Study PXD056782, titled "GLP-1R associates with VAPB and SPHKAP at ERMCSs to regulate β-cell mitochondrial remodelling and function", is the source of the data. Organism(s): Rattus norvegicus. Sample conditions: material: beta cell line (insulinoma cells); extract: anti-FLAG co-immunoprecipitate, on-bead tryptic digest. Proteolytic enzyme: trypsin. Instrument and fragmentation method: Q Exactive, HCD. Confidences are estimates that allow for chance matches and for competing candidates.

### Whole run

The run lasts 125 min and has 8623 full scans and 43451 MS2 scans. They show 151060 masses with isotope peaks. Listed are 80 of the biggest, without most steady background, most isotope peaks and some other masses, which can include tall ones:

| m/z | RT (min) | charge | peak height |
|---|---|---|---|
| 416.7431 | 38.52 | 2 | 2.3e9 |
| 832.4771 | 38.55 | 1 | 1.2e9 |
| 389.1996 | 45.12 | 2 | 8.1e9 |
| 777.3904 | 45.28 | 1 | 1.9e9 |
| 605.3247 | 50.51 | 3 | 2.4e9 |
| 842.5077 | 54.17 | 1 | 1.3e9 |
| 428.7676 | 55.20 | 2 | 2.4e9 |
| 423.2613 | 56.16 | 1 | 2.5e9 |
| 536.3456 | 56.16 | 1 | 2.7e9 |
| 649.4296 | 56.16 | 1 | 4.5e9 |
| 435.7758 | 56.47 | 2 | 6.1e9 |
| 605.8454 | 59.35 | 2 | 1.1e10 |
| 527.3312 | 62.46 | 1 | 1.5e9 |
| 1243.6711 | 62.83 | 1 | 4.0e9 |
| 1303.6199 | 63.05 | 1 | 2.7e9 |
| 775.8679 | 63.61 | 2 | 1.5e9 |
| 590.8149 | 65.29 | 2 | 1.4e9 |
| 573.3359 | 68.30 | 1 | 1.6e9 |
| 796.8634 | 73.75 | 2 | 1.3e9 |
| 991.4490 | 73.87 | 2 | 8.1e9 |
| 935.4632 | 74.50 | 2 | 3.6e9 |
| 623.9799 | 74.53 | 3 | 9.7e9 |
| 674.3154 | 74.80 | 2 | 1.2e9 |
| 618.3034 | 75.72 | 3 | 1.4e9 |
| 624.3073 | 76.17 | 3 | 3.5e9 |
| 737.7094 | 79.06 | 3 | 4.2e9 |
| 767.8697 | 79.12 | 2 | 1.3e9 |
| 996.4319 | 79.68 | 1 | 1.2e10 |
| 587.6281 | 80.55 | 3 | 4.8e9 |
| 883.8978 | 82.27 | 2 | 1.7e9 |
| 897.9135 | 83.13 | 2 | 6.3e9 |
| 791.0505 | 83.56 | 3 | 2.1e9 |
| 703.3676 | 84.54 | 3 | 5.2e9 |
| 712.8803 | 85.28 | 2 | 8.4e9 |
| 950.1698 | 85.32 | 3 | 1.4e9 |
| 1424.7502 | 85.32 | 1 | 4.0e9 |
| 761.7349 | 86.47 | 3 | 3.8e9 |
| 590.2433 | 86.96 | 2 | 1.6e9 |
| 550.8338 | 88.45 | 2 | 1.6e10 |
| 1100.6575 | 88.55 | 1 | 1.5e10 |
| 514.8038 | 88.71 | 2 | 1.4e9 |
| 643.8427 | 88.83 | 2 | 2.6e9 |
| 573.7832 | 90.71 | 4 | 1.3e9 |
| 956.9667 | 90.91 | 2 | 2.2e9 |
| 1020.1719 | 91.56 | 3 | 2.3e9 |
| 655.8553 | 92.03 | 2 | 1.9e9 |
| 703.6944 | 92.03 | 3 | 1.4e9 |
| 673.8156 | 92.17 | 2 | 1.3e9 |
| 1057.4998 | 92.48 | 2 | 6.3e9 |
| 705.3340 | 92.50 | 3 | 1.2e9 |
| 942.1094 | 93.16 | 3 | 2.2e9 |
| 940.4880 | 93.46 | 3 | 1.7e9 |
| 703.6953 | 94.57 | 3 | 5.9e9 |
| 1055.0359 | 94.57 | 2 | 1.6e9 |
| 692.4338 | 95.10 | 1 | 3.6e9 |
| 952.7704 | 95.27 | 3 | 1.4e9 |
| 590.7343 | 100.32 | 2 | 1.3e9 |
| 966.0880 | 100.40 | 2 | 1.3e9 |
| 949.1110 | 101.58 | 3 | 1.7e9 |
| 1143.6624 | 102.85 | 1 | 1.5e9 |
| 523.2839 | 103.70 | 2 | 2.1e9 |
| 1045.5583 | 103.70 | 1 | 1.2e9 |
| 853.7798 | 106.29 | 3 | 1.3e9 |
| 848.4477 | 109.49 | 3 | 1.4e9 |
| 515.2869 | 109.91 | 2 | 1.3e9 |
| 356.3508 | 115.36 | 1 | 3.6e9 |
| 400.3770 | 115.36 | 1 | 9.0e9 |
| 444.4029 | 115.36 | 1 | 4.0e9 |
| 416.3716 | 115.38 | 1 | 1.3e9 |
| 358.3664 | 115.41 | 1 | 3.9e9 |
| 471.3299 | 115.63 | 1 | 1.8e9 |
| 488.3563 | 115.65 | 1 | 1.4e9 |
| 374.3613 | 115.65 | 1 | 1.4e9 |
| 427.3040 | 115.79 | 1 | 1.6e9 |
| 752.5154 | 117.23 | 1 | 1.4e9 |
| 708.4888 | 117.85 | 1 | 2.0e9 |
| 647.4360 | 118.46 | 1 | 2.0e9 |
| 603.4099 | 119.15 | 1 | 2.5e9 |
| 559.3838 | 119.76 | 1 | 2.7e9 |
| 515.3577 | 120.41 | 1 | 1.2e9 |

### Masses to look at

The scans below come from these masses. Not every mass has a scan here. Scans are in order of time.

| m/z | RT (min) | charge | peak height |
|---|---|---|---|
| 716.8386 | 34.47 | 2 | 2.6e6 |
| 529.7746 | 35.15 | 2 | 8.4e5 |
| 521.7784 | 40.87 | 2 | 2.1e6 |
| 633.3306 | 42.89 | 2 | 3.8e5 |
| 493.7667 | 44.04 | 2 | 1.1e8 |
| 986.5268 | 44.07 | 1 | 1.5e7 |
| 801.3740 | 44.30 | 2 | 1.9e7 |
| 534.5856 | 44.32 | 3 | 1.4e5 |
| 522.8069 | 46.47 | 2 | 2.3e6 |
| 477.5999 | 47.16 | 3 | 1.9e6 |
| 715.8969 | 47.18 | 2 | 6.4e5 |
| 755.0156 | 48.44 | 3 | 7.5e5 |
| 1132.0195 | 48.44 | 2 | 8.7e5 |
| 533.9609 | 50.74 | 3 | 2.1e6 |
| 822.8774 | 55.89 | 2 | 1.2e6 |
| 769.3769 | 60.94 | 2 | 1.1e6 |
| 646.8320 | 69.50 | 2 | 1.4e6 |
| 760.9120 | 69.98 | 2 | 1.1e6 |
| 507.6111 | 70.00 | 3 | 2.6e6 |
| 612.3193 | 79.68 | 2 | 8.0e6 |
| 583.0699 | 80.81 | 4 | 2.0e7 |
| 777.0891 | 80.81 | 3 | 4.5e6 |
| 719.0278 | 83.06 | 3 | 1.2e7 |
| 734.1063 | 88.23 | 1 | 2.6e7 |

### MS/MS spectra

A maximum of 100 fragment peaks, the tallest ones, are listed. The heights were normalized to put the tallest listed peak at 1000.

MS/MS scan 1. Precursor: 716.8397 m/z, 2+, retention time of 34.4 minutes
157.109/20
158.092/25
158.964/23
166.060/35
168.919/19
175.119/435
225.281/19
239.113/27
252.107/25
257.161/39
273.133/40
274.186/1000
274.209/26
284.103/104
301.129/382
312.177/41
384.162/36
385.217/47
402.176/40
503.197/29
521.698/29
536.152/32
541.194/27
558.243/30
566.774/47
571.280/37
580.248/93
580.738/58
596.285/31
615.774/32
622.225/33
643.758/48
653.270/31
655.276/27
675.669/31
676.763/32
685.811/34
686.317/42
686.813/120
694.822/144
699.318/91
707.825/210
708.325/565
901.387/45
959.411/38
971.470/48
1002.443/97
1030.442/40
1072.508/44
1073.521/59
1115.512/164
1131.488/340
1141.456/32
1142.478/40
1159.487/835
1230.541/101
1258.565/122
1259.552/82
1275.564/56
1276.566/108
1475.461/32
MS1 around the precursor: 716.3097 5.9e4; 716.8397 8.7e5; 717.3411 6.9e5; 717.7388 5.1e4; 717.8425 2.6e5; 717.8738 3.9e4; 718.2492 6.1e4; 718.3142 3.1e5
Candidate: no peptide assigned

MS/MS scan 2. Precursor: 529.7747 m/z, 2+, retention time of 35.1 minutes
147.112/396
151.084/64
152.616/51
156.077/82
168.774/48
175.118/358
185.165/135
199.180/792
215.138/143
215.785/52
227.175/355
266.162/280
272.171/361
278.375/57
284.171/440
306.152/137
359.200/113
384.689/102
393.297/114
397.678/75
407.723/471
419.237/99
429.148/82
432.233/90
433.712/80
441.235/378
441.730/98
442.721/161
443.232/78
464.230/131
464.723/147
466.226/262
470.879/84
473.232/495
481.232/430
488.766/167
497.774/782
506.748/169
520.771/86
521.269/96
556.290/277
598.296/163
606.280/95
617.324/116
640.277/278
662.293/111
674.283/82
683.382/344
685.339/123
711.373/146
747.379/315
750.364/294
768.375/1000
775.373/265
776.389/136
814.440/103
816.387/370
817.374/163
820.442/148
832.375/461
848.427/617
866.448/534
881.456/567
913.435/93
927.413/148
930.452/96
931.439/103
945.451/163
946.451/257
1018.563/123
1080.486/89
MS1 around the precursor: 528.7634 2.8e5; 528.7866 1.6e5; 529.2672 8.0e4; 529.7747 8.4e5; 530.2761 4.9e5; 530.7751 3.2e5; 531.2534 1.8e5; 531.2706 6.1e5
Candidate: ILM[Oxidation]EHIHK and a sodium ion in place of a proton (+21.982 Da), position not fixed by the fragments
Chance of being right: 90%
What each peak is: 147.11 (y(1) +K); 284.17 (y(2) +H); 685.34 (y(5) +E[Cation:Na]HI); 832.38 (y(6) +M[Oxidation]); 945.45 (y(7) +L); 473.23 (y(7) 2+); 227.18 (b(2) +IL); 662.29 (b(5) +M[Oxidation]E[Cation:Na]H); 775.37 (b(6) +I); 266.16 (y(2)-H2O); 768.38 (y(6)-CH4SO); 881.46 (y(7)-CH4SO); 441.24 (y(7)-CH4SO 2+); 464.23 (y(7)-H2O 2+); 464.72 (y(7)-NH3 2+); 598.30 (b(5)-CH4SO); 711.37 (b(6)-CH4SO); 199.18 (a(2)); 747.38 (a(6)); 497.77 (precursor-CH4SO 2+); 520.77 (precursor-H2O 2+); 521.27 (precursor-H2O 2+ 13C)

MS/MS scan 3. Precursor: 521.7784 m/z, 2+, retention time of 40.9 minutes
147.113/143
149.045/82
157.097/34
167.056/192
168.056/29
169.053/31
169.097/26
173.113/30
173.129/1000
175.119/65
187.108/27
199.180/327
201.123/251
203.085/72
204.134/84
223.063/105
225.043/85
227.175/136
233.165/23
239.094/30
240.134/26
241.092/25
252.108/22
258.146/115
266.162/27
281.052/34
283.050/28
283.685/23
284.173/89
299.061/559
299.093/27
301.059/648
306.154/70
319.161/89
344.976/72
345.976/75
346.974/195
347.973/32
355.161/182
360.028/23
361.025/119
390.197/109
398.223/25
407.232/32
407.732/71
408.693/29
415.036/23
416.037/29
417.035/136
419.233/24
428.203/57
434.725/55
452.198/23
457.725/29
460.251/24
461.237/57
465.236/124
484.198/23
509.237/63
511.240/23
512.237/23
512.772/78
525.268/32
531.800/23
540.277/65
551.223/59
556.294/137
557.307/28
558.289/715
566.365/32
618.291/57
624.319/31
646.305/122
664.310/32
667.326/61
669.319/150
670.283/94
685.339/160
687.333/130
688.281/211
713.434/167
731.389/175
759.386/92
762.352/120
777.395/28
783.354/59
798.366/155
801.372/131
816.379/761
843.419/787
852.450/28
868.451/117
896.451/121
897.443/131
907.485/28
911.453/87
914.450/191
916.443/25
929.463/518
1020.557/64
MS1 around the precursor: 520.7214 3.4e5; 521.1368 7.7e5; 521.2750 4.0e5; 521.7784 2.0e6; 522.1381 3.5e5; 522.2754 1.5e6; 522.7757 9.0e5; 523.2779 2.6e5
Against scan 2, the neutral mass is about 15.99 Da lighter. Recurring here: scan 2's b(2), y(1), y(2) and y(5). Shifted by that mass, divided by the ion's charge: scan 2's b(5) to 646.31, b(6) to 759.39, y(6) to 816.38, y(7) to 929.46, y(7) 2+ to 465.24.
Candidate: ILMEHIHK, carrying a sodium ion in place of a proton (+21.982 Da) at an undetermined site
Chance of being right: 90%
What each peak is: 147.11 (y(1) +K); 284.17 (y(2) +H); 685.34 (y(5) +E[Cation:Na]HI); 816.38 (y(6) +M); 408.69 (y(6) 2+); 929.46 (y(7) +L); 465.24 (y(7) 2+); 227.18 (b(2) +IL); 509.24 (b(4) +ME[Cation:Na]); 646.31 (b(5) +H); 759.39 (b(6) +I); 896.45 (b(7) +H); 266.16 (y(2)-H2O); 667.33 (y(5)-H2O); 798.37 (y(6)-H2O); 911.45 (y(7)-H2O); 199.18 (a(2)); 731.39 (a(6)); 868.45 (a(7)); 512.77 (precursor-H2O 2+)

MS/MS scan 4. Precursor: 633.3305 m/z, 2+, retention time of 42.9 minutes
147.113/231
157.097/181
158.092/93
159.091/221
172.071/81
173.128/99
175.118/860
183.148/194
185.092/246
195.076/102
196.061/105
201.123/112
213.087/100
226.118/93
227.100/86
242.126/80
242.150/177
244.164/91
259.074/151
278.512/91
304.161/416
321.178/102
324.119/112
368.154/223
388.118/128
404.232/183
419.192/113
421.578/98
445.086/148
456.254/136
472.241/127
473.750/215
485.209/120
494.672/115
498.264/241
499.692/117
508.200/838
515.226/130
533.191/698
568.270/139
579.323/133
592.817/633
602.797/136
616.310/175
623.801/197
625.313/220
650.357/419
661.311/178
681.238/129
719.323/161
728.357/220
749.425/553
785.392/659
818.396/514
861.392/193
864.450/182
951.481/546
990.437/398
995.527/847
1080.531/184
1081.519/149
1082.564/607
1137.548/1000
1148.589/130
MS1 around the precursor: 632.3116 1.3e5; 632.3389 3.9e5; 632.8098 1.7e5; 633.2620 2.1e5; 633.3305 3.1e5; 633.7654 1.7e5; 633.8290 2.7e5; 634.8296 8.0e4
Candidate: KGESDVAYIQR
Chance of being right: 99%
What each peak is: 175.12 (y(1) +R); 579.32 (y(4) +YIQ); 650.36 (y(5) +A); 749.43 (y(6) +V); 864.45 (y(7) +D); 951.48 (y(8) +S); 1080.53 (y(9) +E); 1137.55 (y(10) +G); 158.09 (y(1)-NH3)

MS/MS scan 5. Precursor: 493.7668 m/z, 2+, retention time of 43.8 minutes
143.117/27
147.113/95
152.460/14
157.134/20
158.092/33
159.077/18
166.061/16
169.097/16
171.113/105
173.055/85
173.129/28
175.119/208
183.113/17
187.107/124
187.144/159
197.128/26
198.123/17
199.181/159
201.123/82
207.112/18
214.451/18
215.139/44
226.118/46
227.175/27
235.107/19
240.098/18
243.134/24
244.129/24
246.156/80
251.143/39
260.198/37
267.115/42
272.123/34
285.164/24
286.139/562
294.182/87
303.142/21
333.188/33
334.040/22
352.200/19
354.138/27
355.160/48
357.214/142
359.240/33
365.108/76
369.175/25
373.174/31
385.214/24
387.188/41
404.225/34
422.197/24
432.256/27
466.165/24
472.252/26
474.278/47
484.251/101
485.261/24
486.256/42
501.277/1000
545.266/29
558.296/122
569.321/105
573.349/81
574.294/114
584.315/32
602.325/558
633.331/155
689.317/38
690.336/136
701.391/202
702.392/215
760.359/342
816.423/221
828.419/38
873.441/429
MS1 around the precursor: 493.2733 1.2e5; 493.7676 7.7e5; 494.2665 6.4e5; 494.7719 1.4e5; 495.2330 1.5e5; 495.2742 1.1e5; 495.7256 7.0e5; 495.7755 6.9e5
Candidate: LGDVTPASAR
Chance of being right: 99%
What each peak is: 175.12 (y(1) +R); 246.16 (y(2) +A); 333.19 (y(3) +S); 404.23 (y(4) +A); 501.28 (y(5) +P); 251.14 (y(5) 2+); 602.33 (y(6) +T); 701.39 (y(7) +V); 816.42 (y(8) +D); 873.44 (y(9) +G); 171.11 (b(2) +LG); 286.14 (b(3) +D); 486.26 (b(5) +VT); 158.09 (y(1)-NH3); 484.25 (y(5)-NH3); 584.32 (y(6)-H2O); 143.12 (a(2)); 159.08 (internal AS); 169.10 (internal PA); 173.06 (internal GD); 173.13 (internal VT-CO); 183.11 (internal VT-H2O); 201.12 (internal VT); 272.12 (internal GDV); 373.17 (internal GDVT)

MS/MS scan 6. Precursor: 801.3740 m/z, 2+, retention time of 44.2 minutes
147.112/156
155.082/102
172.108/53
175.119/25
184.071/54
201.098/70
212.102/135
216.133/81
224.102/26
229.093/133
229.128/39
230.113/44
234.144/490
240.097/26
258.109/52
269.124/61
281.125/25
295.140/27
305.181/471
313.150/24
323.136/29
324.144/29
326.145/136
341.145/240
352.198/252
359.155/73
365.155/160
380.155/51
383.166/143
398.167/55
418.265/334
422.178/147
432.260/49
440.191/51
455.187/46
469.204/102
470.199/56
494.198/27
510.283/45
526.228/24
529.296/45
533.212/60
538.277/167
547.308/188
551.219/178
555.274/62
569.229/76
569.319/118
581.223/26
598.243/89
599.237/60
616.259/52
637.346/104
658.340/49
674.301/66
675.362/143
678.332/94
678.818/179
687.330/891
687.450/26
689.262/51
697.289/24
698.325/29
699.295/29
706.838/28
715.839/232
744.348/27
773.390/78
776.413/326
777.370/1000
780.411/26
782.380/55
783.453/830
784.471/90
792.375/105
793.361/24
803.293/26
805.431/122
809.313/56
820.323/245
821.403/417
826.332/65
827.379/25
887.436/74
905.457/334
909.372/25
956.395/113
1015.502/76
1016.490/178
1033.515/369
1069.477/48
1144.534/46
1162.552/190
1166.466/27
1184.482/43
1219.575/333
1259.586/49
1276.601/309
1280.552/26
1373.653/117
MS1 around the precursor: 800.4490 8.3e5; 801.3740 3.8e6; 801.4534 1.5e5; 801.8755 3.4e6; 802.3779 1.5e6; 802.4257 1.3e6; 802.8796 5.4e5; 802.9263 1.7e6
Candidate: GGGGPGGEQETQELASK
Chance of being right: 99%
What each peak is: 147.11 (y(1) +K); 234.14 (y(2) +S); 305.18 (y(3) +A); 418.27 (y(4) +L); 547.31 (y(5) +E); 675.36 (y(6) +Q); 776.41 (y(7) +T); 905.46 (y(8) +E); 1033.52 (y(9) +Q); 1162.55 (y(10) +E); 1219.58 (y(11) +G); 1276.60 (y(12) +G); 1373.65 (y(13) +P); 687.33 (y(13) 2+); 715.84 (y(14) 2+ +G); 744.35 (y(15) 2+ +G); 229.09 (b(4)); 326.15 (b(5) +P); 383.17 (b(6) +G); 440.19 (b(7) +G); 569.23 (b(8) +E); 697.29 (b(9) +Q); 826.33 (b(10) +E); 1184.48 (b(13) +TQE); 216.13 (y(2)-H2O); 529.30 (y(5)-H2O); 658.34 (y(6)-NH3); 1015.50 (y(9)-H2O); 1016.49 (y(9)-NH3); 678.82 (y(13)-NH3 2+); 706.84 (y(14)-H2O 2+); 365.16 (b(6)-H2O); 422.18 (b(7)-H2O); 551.22 (b(8)-H2O); 909.37 (b(11)-H2O); 1166.47 (b(13)-H2O); 201.10 (a(4)); 792.38 (precursor-H2O 2+); 155.08 (internal GP); 212.10 (internal GGP); 230.11 (internal TQ); 240.10 (internal EQ-H2O); 258.11 (internal EQ); 269.12 (internal GGGP); 341.15 (internal PGGE); 359.16 (internal QET); 469.20 (internal PGGEQ); 598.24 (internal PGGEQE)

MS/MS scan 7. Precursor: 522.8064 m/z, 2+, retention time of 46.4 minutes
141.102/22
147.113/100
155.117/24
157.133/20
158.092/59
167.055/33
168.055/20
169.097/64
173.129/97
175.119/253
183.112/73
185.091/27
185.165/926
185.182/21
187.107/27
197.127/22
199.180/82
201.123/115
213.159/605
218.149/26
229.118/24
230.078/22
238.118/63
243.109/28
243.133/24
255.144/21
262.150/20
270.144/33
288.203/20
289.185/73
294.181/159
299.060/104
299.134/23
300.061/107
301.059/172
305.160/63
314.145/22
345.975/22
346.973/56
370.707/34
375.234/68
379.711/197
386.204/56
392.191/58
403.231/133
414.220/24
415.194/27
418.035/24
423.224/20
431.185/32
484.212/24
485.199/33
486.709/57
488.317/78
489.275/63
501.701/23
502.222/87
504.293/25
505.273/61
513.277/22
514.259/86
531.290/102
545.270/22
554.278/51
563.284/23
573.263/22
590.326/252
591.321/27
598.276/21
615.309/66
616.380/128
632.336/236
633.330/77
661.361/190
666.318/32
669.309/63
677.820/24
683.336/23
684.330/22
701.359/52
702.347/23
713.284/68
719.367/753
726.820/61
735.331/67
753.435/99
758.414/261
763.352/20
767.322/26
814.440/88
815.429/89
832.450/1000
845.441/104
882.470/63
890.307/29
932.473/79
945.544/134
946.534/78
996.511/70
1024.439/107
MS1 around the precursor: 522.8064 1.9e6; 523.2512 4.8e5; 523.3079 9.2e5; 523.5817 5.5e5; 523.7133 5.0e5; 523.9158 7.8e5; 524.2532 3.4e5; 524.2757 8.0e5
Candidate: VLLSTQNAAK
Chance of being right: 99%
What each peak is: 147.11 (y(1) +K); 218.15 (y(2) +A); 289.19 (y(3) +A); 403.23 (y(4) +N); 531.29 (y(5) +Q); 632.34 (y(6) +T); 719.37 (y(7) +S); 832.45 (y(8) +L); 945.54 (y(9) +L); 213.16 (b(2) +VL); 201.12 (y(2)-NH3); 386.20 (y(4)-NH3); 514.26 (y(5)-NH3); 615.31 (y(6)-NH3); 701.36 (y(7)-H2O); 702.35 (y(7)-NH3); 814.44 (y(8)-H2O); 815.43 (y(8)-NH3); 185.17 (a(2)); 243.11 (internal QN); 314.15 (internal QNA); 415.19 (internal TQNA); 431.19 (internal STQN)
Likely co-fragmented peptide: VDNDENEHQLSLR (3+, m/z 523.58): 175.12 (y(1)); 288.20 (y(2)); 375.23 (y(3)); 488.32 (y(4)); 616.38 (y(5)); 753.44 (y(6))

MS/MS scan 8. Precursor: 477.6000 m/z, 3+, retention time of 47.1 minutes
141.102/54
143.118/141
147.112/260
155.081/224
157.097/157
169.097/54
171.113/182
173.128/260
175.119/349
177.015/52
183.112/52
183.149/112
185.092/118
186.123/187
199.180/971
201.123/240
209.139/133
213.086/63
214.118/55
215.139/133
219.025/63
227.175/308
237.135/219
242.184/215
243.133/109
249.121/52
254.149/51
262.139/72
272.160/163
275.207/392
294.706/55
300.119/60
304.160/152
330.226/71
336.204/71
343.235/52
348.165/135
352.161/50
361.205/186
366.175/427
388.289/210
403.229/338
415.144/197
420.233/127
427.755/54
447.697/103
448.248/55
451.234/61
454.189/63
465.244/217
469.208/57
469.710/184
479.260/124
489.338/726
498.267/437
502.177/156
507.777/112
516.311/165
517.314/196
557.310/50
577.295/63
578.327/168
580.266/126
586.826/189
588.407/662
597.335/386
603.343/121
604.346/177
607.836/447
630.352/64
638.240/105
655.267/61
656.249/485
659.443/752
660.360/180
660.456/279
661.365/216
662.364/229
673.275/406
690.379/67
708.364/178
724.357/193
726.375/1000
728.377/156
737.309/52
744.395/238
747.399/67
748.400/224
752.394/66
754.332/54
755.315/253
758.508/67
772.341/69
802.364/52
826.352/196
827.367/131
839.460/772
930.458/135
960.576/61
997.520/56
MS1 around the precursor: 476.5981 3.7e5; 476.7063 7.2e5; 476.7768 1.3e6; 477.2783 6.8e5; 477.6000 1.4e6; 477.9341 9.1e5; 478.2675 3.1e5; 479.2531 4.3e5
Candidate: [Carbamyl]-KSPDSDVAVTLKK
Chance of being right: 90%
What each peak is: 147.11 (y(1) +K); 275.21 (y(2) +K); 388.29 (y(3) +L); 489.34 (y(4) +T); 588.41 (y(5) +V); 294.71 (y(5) 2+); 659.44 (y(6) +A); 330.23 (y(6) 2+); 758.51 (y(7) +V); 960.58 (y(9) +SD); 586.83 (y(11) 2+ +PD); 673.28 (b(6)); 772.34 (b(7) +V); 454.19 (b(4)-NH3); 655.27 (b(6)-H2O); 656.25 (b(6)-NH3); 754.33 (b(7)-H2O); 755.32 (b(7)-NH3); 826.35 (b(8)-NH3); 254.15 (internal AVT-H2O); 272.16 (internal AVT); 300.12 (internal SPD); 343.24 (internal TLK); 415.14 (internal PDSD)

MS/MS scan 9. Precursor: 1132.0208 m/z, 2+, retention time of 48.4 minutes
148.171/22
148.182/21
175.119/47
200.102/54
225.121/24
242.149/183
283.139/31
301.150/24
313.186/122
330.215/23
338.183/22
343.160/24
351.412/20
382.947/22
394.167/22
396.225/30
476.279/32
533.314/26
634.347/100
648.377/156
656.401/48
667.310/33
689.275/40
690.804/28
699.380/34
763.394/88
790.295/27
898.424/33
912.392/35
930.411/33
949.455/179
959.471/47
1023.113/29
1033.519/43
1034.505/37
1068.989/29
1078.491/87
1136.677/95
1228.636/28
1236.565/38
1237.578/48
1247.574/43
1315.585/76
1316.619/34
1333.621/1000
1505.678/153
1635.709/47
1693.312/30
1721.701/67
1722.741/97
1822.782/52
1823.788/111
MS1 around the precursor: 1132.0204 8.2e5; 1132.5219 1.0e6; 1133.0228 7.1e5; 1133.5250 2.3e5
Candidate: LQAQTSEGDPGTEGEEGTTTVR
Chance of being right: 99%
What each peak is: 175.12 (y(1) +R); 476.28 (y(4) +TTV); 634.35 (y(6) +GT); 763.39 (y(7) +E); 949.46 (y(9) +GE); 1078.49 (y(10) +E); 1236.57 (y(12) +GT); 1333.62 (y(13) +P); 667.31 (y(13) 2+); 1505.68 (y(15) +GD); 1822.78 (y(18) +TSE); 242.15 (b(2) +LQ); 313.19 (b(3) +A); 930.41 (b(9)); 225.12 (b(2)-NH3); 912.39 (b(9)-H2O); 200.10 (internal QA); 283.14 (internal AQT-H2O); 301.15 (internal AQT); 1237.58 (y(12) 13C); 1823.79 (y(18) 13C)

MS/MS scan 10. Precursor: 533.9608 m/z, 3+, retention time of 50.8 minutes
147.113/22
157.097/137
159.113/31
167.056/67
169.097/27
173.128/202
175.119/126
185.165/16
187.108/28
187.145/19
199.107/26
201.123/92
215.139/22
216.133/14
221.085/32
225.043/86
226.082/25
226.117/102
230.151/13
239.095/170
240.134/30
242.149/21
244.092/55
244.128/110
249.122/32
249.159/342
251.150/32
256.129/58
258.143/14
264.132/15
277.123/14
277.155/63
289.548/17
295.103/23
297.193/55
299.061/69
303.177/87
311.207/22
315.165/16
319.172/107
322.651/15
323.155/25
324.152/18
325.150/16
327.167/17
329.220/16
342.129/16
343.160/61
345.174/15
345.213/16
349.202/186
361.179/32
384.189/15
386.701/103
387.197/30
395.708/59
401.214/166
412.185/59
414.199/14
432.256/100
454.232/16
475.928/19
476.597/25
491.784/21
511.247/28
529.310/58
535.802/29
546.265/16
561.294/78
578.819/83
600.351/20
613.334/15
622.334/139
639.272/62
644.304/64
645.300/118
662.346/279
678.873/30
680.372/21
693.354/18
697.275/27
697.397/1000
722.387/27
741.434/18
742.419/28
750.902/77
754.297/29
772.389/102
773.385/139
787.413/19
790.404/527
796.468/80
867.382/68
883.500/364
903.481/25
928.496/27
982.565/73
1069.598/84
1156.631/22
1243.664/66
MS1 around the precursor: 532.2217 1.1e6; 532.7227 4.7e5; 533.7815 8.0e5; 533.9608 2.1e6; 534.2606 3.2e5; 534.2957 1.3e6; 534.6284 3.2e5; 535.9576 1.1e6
Candidate: VGSLSSSVSVPAKPER
Chance of being right: 99%
What each peak is: 175.12 (y(1) +R); 401.21 (y(3) +PE); 529.31 (y(4) +K); 600.35 (y(5) +A); 697.40 (y(6) +P); 349.20 (y(6) 2+); 796.47 (y(7) +V); 883.50 (y(8) +S); 982.57 (y(9) +V); 491.78 (y(9) 2+); 1069.60 (y(10) +S); 1156.63 (y(11) +S); 578.82 (y(11) 2+); 1243.66 (y(12) +S); 622.33 (y(12) 2+); 678.87 (y(13) 2+ +L); 722.39 (y(14) 2+ +S); 750.90 (y(15) 2+ +G); 157.10 (b(2) +VG); 244.13 (b(3) +S); 903.48 (b(10)); 384.19 (y(3)-NH3); 680.37 (y(6)-NH3); 613.33 (y(12)-H2O 2+); 226.12 (b(3)-H2O); 216.13 (a(3)); 159.11 (internal SV-CO); 169.10 (internal PA); 173.13 (internal SL-CO); 187.11 (internal SV); 201.12 (internal SL); 240.13 (internal GSL-H2O); 258.14 (internal GSL); 297.19 (internal PAK); 345.17 (internal GSLS)

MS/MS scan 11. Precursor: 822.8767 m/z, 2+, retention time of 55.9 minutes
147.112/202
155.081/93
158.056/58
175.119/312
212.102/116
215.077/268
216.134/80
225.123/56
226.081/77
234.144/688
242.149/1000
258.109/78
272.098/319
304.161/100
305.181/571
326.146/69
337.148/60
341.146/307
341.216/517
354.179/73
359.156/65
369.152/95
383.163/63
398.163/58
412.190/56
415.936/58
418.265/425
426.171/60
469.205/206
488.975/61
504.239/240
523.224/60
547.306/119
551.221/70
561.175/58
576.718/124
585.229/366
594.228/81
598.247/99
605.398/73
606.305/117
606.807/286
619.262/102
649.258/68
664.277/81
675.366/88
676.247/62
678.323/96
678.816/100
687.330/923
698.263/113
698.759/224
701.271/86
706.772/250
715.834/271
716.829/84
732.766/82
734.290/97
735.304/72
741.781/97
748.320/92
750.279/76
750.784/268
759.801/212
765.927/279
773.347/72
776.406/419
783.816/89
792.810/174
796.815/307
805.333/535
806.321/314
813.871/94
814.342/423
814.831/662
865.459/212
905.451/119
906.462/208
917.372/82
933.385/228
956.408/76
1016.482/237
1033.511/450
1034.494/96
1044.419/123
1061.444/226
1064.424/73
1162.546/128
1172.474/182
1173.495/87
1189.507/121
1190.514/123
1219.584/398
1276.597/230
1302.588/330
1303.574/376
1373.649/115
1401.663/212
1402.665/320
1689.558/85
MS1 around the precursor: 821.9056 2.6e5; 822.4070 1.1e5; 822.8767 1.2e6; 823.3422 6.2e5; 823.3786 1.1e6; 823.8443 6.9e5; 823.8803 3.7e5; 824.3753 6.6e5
Against scan 6, the neutral mass is about 43.01 Da heavier. The peaks in common include scan 6's y(8), y(9), y(10), y(11), y(12), y(13), y(13) 2+ and y(14) 2+. Shifted by that mass: scan 6's b(4) to 272.10, b(5) to 369.15, b(6) to 426.17.
Candidate: [Carbamyl]-GGGGPGGEQETQELASK
Chance of being right: 75%
What each peak is: 147.11 (y(1) +K); 234.14 (y(2) +S); 305.18 (y(3) +A); 418.27 (y(4) +L); 547.31 (y(5) +E); 675.37 (y(6) +Q); 776.41 (y(7) +T); 905.45 (y(8) +E); 1033.51 (y(9) +Q); 1162.55 (y(10) +E); 1219.58 (y(11) +G); 1276.60 (y(12) +G); 1373.65 (y(13) +P); 687.33 (y(13) 2+); 715.83 (y(14) 2+ +G); 158.06 (b(2) +[Carbamyl]-GG); 215.08 (b(3) +G); 272.10 (b(4) +G); 369.15 (b(5) +P); 426.17 (b(6) +G); 216.13 (y(2)-H2O); 1016.48 (y(9)-NH3); 678.32 (y(13)-H2O 2+); 678.82 (y(13)-NH3 2+); 594.23 (b(8)-H2O); 813.87 (precursor-H2O 2+); 212.10 (internal GGP); 341.15 (internal PGGE); 359.16 (internal QET); 469.21 (internal PGGEQ); 598.25 (internal PGGEQE)

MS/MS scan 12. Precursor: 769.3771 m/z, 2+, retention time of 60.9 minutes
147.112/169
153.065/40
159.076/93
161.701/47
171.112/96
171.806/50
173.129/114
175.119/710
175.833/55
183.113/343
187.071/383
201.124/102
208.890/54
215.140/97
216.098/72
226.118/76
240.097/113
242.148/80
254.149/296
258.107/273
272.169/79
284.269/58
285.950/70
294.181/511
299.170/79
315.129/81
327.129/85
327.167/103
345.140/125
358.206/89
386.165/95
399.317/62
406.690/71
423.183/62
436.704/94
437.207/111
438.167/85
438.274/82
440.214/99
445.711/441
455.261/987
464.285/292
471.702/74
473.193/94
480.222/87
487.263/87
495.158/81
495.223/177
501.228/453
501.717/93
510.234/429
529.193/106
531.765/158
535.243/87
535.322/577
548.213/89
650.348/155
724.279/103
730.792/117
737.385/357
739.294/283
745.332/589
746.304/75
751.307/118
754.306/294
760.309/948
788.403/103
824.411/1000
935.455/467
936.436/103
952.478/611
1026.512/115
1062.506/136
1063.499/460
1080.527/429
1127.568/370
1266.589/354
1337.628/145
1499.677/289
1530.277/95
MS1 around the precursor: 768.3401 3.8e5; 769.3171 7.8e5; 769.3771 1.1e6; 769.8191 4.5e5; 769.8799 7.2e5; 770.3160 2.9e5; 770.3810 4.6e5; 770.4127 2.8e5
Candidate: LSAGEQQSSDAGLFK
Chance of being right: 99%
What each peak is: 147.11 (y(1) +K); 294.18 (y(2) +F); 464.29 (y(4) +GL); 535.32 (y(5) +A); 650.35 (y(6) +D); 737.39 (y(7) +S); 824.41 (y(8) +S); 952.48 (y(9) +Q); 1080.53 (y(10) +Q); 1266.59 (y(12) +GE); 1337.63 (y(13) +A); 201.12 (b(2) +LS); 1063.50 (y(10)-NH3); 531.77 (y(10)-H2O 2+); 183.11 (b(2)-H2O); 254.15 (b(3)-H2O); 440.21 (b(5)-H2O); 173.13 (a(2)); 216.10 (internal SAG); 240.10 (internal AGE-H2O); 242.15 (internal AGL); 258.11 (internal AGE); 315.13 (internal GEQ); 345.14 (internal SAGE); 386.17 (internal EQQ)

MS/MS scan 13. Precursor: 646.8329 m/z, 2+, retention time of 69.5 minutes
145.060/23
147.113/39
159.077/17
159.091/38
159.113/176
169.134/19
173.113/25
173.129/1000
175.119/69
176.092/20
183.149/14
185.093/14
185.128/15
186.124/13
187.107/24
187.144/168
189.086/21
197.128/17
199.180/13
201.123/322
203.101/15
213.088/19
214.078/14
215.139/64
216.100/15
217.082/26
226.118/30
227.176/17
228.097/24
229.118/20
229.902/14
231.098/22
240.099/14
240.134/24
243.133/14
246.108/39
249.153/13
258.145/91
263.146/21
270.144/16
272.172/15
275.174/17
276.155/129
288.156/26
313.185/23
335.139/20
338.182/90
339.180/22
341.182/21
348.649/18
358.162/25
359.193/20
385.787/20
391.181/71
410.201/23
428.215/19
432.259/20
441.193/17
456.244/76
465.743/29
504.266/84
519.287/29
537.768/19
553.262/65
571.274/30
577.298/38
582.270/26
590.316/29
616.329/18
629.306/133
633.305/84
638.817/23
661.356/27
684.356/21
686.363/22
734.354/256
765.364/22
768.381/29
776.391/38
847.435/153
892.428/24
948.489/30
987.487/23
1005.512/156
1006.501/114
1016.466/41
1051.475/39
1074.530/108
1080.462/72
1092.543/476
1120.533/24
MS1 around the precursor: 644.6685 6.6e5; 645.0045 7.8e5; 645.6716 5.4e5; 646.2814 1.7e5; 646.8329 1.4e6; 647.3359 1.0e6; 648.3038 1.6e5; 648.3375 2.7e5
Candidate: SLSGTLTELDEK
Chance of being right: 99%
What each peak is: 147.11 (y(1) +K); 276.16 (y(2) +E); 391.18 (y(3) +D); 504.27 (y(4) +L); 633.31 (y(5) +E); 734.35 (y(6) +T); 847.44 (y(7) +L); 948.49 (y(8) +T); 1005.51 (y(9) +G); 1092.54 (y(10) +S); 201.12 (b(2) +SL); 288.16 (b(3) +S); 258.15 (y(2)-H2O); 465.74 (y(8)-H2O 2+); 987.49 (y(9)-H2O); 1074.53 (y(10)-H2O); 537.77 (y(10)-H2O 2+); 270.14 (b(3)-H2O); 428.22 (b(5)-H2O); 173.13 (a(2)); 145.06 (internal SG); 159.08 (internal GT); 187.14 (internal TL-CO); 197.13 (internal TL-H2O); 203.10 (internal TE-CO); 213.09 (internal TE-H2O); 215.14 (internal TL); 228.10 (internal SGT-H2O); 229.12 (internal LD); 231.10 (internal TE); 243.13 (internal EL); 246.11 (internal SGT); 358.16 (internal ELD); 359.19 (internal LSGT)

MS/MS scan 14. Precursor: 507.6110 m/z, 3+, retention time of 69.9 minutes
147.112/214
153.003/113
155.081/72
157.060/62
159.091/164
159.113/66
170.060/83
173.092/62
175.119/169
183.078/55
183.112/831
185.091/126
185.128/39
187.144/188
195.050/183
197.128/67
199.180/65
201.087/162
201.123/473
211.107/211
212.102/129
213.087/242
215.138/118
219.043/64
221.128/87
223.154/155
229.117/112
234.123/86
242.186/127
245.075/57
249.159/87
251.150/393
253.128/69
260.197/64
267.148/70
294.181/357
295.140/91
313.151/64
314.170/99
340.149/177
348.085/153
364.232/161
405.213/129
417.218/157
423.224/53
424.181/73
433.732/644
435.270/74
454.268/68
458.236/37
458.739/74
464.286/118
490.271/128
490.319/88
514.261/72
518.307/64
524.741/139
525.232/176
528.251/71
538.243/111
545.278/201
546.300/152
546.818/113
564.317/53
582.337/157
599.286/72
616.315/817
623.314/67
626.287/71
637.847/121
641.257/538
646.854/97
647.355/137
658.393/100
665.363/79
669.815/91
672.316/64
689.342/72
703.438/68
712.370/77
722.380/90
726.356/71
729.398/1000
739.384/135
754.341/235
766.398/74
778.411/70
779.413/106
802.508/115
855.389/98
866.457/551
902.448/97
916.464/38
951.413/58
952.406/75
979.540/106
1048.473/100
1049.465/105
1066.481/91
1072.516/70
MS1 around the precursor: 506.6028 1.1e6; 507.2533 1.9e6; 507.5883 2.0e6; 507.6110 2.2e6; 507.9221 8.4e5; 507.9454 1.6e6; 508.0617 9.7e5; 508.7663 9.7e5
Candidate: EVEALLHLAQQNR
Chance of being right: 99%
What each peak is: 175.12 (y(1) +R); 417.22 (y(3) +QN); 545.28 (y(4) +Q); 616.32 (y(5) +A); 729.40 (y(6) +L); 866.46 (y(7) +H); 433.73 (y(7) 2+); 979.54 (y(8) +L); 490.27 (y(8) 2+); 546.82 (y(9) 2+ +L); 582.34 (y(10) 2+ +A); 646.85 (y(11) 2+ +E); 229.12 (b(2) +EV); 528.25 (y(4)-NH3); 599.29 (y(5)-NH3); 712.37 (y(6)-NH3); 637.85 (y(11)-H2O 2+); 211.11 (b(2)-H2O); 340.15 (b(3)-H2O); 201.12 (a(2)); 314.17 (internal EAL); 364.23 (internal LLH); 435.27 (internal ALLH); 647.36 (y(11) 2+ 13C)

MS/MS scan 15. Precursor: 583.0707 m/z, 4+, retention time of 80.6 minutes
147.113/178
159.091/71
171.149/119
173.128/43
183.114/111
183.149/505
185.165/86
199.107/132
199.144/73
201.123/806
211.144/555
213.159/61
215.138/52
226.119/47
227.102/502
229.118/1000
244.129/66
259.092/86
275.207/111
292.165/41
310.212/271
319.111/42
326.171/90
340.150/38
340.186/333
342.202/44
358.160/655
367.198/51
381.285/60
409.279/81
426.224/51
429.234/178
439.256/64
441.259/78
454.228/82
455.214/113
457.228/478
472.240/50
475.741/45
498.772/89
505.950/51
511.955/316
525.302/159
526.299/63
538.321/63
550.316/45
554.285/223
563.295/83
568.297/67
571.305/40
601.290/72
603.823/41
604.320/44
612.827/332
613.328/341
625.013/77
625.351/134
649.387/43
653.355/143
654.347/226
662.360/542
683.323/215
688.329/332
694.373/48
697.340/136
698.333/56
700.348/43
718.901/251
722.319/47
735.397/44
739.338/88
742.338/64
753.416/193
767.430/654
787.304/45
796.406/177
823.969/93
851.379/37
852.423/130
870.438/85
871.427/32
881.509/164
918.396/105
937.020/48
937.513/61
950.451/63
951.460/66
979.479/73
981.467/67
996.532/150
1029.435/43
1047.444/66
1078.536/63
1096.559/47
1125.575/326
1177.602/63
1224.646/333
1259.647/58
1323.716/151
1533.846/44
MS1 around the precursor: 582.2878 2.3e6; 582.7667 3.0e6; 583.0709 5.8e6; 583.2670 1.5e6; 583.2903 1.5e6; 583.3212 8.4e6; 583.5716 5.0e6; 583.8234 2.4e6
Candidate: VEEVPELPLVVEDKVESYKK
Chance of being right: 99%
What each peak is: 147.11 (y(1) +K); 275.21 (y(2) +K); 525.30 (y(4) +SY); 654.35 (y(5) +E); 753.42 (y(6) +V); 881.51 (y(7) +K); 441.26 (y(7) 2+); 996.53 (y(8) +D); 498.77 (y(8) 2+); 1125.58 (y(9) +E); 563.30 (y(9) 2+); 1224.65 (y(10) +V); 612.83 (y(10) 2+); 1323.72 (y(11) +V); 662.36 (y(11) 2+); 718.90 (y(12) 2+ +L); 1533.85 (y(13) +P); 767.43 (y(13) 2+); 511.96 (y(13) 3+); 823.97 (y(14) 2+ +L); 937.02 (y(16) 2+ +PE); 625.01 (y(16) 3+); 229.12 (b(2) +VE); 358.16 (b(3) +E); 457.23 (b(4) +V); 554.29 (b(5) +P); 683.32 (b(6) +E); 796.41 (b(7) +L); 735.40 (y(6)-H2O); 603.82 (y(10)-H2O 2+); 653.36 (y(11)-H2O 2+); 340.15 (b(3)-H2O); 201.12 (a(2)); 429.23 (a(4)); 171.15 (internal VV-CO); 183.15 (internal LP-CO); 185.17 (internal LV-CO); 199.11 (internal PE-CO); 199.14 (internal VV); 211.14 (internal LP); 213.16 (internal LV); 227.10 (internal PE); 244.13 (internal DK); 259.09 (internal EE); 292.17 (internal YK); 310.21 (internal PLV); 326.17 (internal EVP); 340.19 (internal PEL); 409.28 (internal PLVV); 439.26 (internal VPEL); 455.21 (internal EEVP); 472.24 (internal VEDK); 538.32 (internal PLVVE); 649.39 (internal PELPLV); 604.32 (y(10)-H2O 2+ 13C); 613.33 (y(10) 2+ 13C); 625.35 (y(16) 3+ 13C)

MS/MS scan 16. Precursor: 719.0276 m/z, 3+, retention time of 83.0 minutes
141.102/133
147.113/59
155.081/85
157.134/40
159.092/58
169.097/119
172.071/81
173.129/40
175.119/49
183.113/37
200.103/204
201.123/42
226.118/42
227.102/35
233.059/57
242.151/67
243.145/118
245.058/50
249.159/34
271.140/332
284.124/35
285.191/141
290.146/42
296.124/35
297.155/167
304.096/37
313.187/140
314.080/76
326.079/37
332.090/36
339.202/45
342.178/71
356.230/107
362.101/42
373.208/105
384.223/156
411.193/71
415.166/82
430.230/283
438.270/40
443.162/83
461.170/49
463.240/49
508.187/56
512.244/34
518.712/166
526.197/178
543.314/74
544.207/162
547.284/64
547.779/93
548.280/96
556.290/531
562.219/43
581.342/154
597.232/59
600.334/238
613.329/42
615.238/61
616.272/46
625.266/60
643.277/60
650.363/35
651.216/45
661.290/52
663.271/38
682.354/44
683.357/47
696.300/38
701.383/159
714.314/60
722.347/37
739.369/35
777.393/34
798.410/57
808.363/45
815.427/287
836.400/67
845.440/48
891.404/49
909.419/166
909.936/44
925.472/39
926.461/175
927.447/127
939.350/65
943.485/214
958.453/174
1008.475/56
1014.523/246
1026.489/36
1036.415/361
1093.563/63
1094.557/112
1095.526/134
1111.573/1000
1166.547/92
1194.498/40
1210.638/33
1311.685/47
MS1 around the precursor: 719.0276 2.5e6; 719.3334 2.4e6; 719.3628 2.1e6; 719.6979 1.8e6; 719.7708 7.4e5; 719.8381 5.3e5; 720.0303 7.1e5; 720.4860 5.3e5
Candidate: unidentified

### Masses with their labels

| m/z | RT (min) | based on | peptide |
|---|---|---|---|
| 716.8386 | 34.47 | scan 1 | unassigned |
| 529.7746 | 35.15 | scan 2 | ILM[Oxidation]EHIHK plus a sodium ion in place of a proton (+21.982 Da), site not determined |
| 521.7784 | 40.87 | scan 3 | ILMEHIHK plus a sodium ion in place of a proton (+21.982 Da), site not determined |
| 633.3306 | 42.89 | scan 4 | KGESDVAYIQR |
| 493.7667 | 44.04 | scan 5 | LGDVTPASAR |
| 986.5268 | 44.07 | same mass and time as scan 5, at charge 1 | LGDVTPASAR |
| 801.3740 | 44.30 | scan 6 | GGGGPGGEQETQELASK |
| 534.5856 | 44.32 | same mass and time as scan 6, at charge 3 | GGGGPGGEQETQELASK |
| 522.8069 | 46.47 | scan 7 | VLLSTQNAAK |
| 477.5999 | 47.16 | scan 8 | [Carbamyl]-KSPDSDVAVTLKK |
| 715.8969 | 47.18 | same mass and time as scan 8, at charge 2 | [Carbamyl]-KSPDSDVAVTLKK |
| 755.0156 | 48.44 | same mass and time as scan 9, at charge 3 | LQAQTSEGDPGTEGEEGTTTVR |
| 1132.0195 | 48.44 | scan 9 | LQAQTSEGDPGTEGEEGTTTVR |
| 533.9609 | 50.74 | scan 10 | VGSLSSSVSVPAKPER |
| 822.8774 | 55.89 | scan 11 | [Carbamyl]-GGGGPGGEQETQELASK (uncertain) |
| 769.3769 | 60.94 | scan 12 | LSAGEQQSSDAGLFK |
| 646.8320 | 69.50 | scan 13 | SLSGTLTELDEK |
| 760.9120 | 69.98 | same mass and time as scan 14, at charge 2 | EVEALLHLAQQNR |
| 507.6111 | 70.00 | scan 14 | EVEALLHLAQQNR |
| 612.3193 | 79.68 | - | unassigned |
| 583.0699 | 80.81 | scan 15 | VEEVPELPLVVEDKVESYKK |
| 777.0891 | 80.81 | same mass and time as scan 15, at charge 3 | VEEVPELPLVVEDKVESYKK |
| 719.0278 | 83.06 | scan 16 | unassigned |
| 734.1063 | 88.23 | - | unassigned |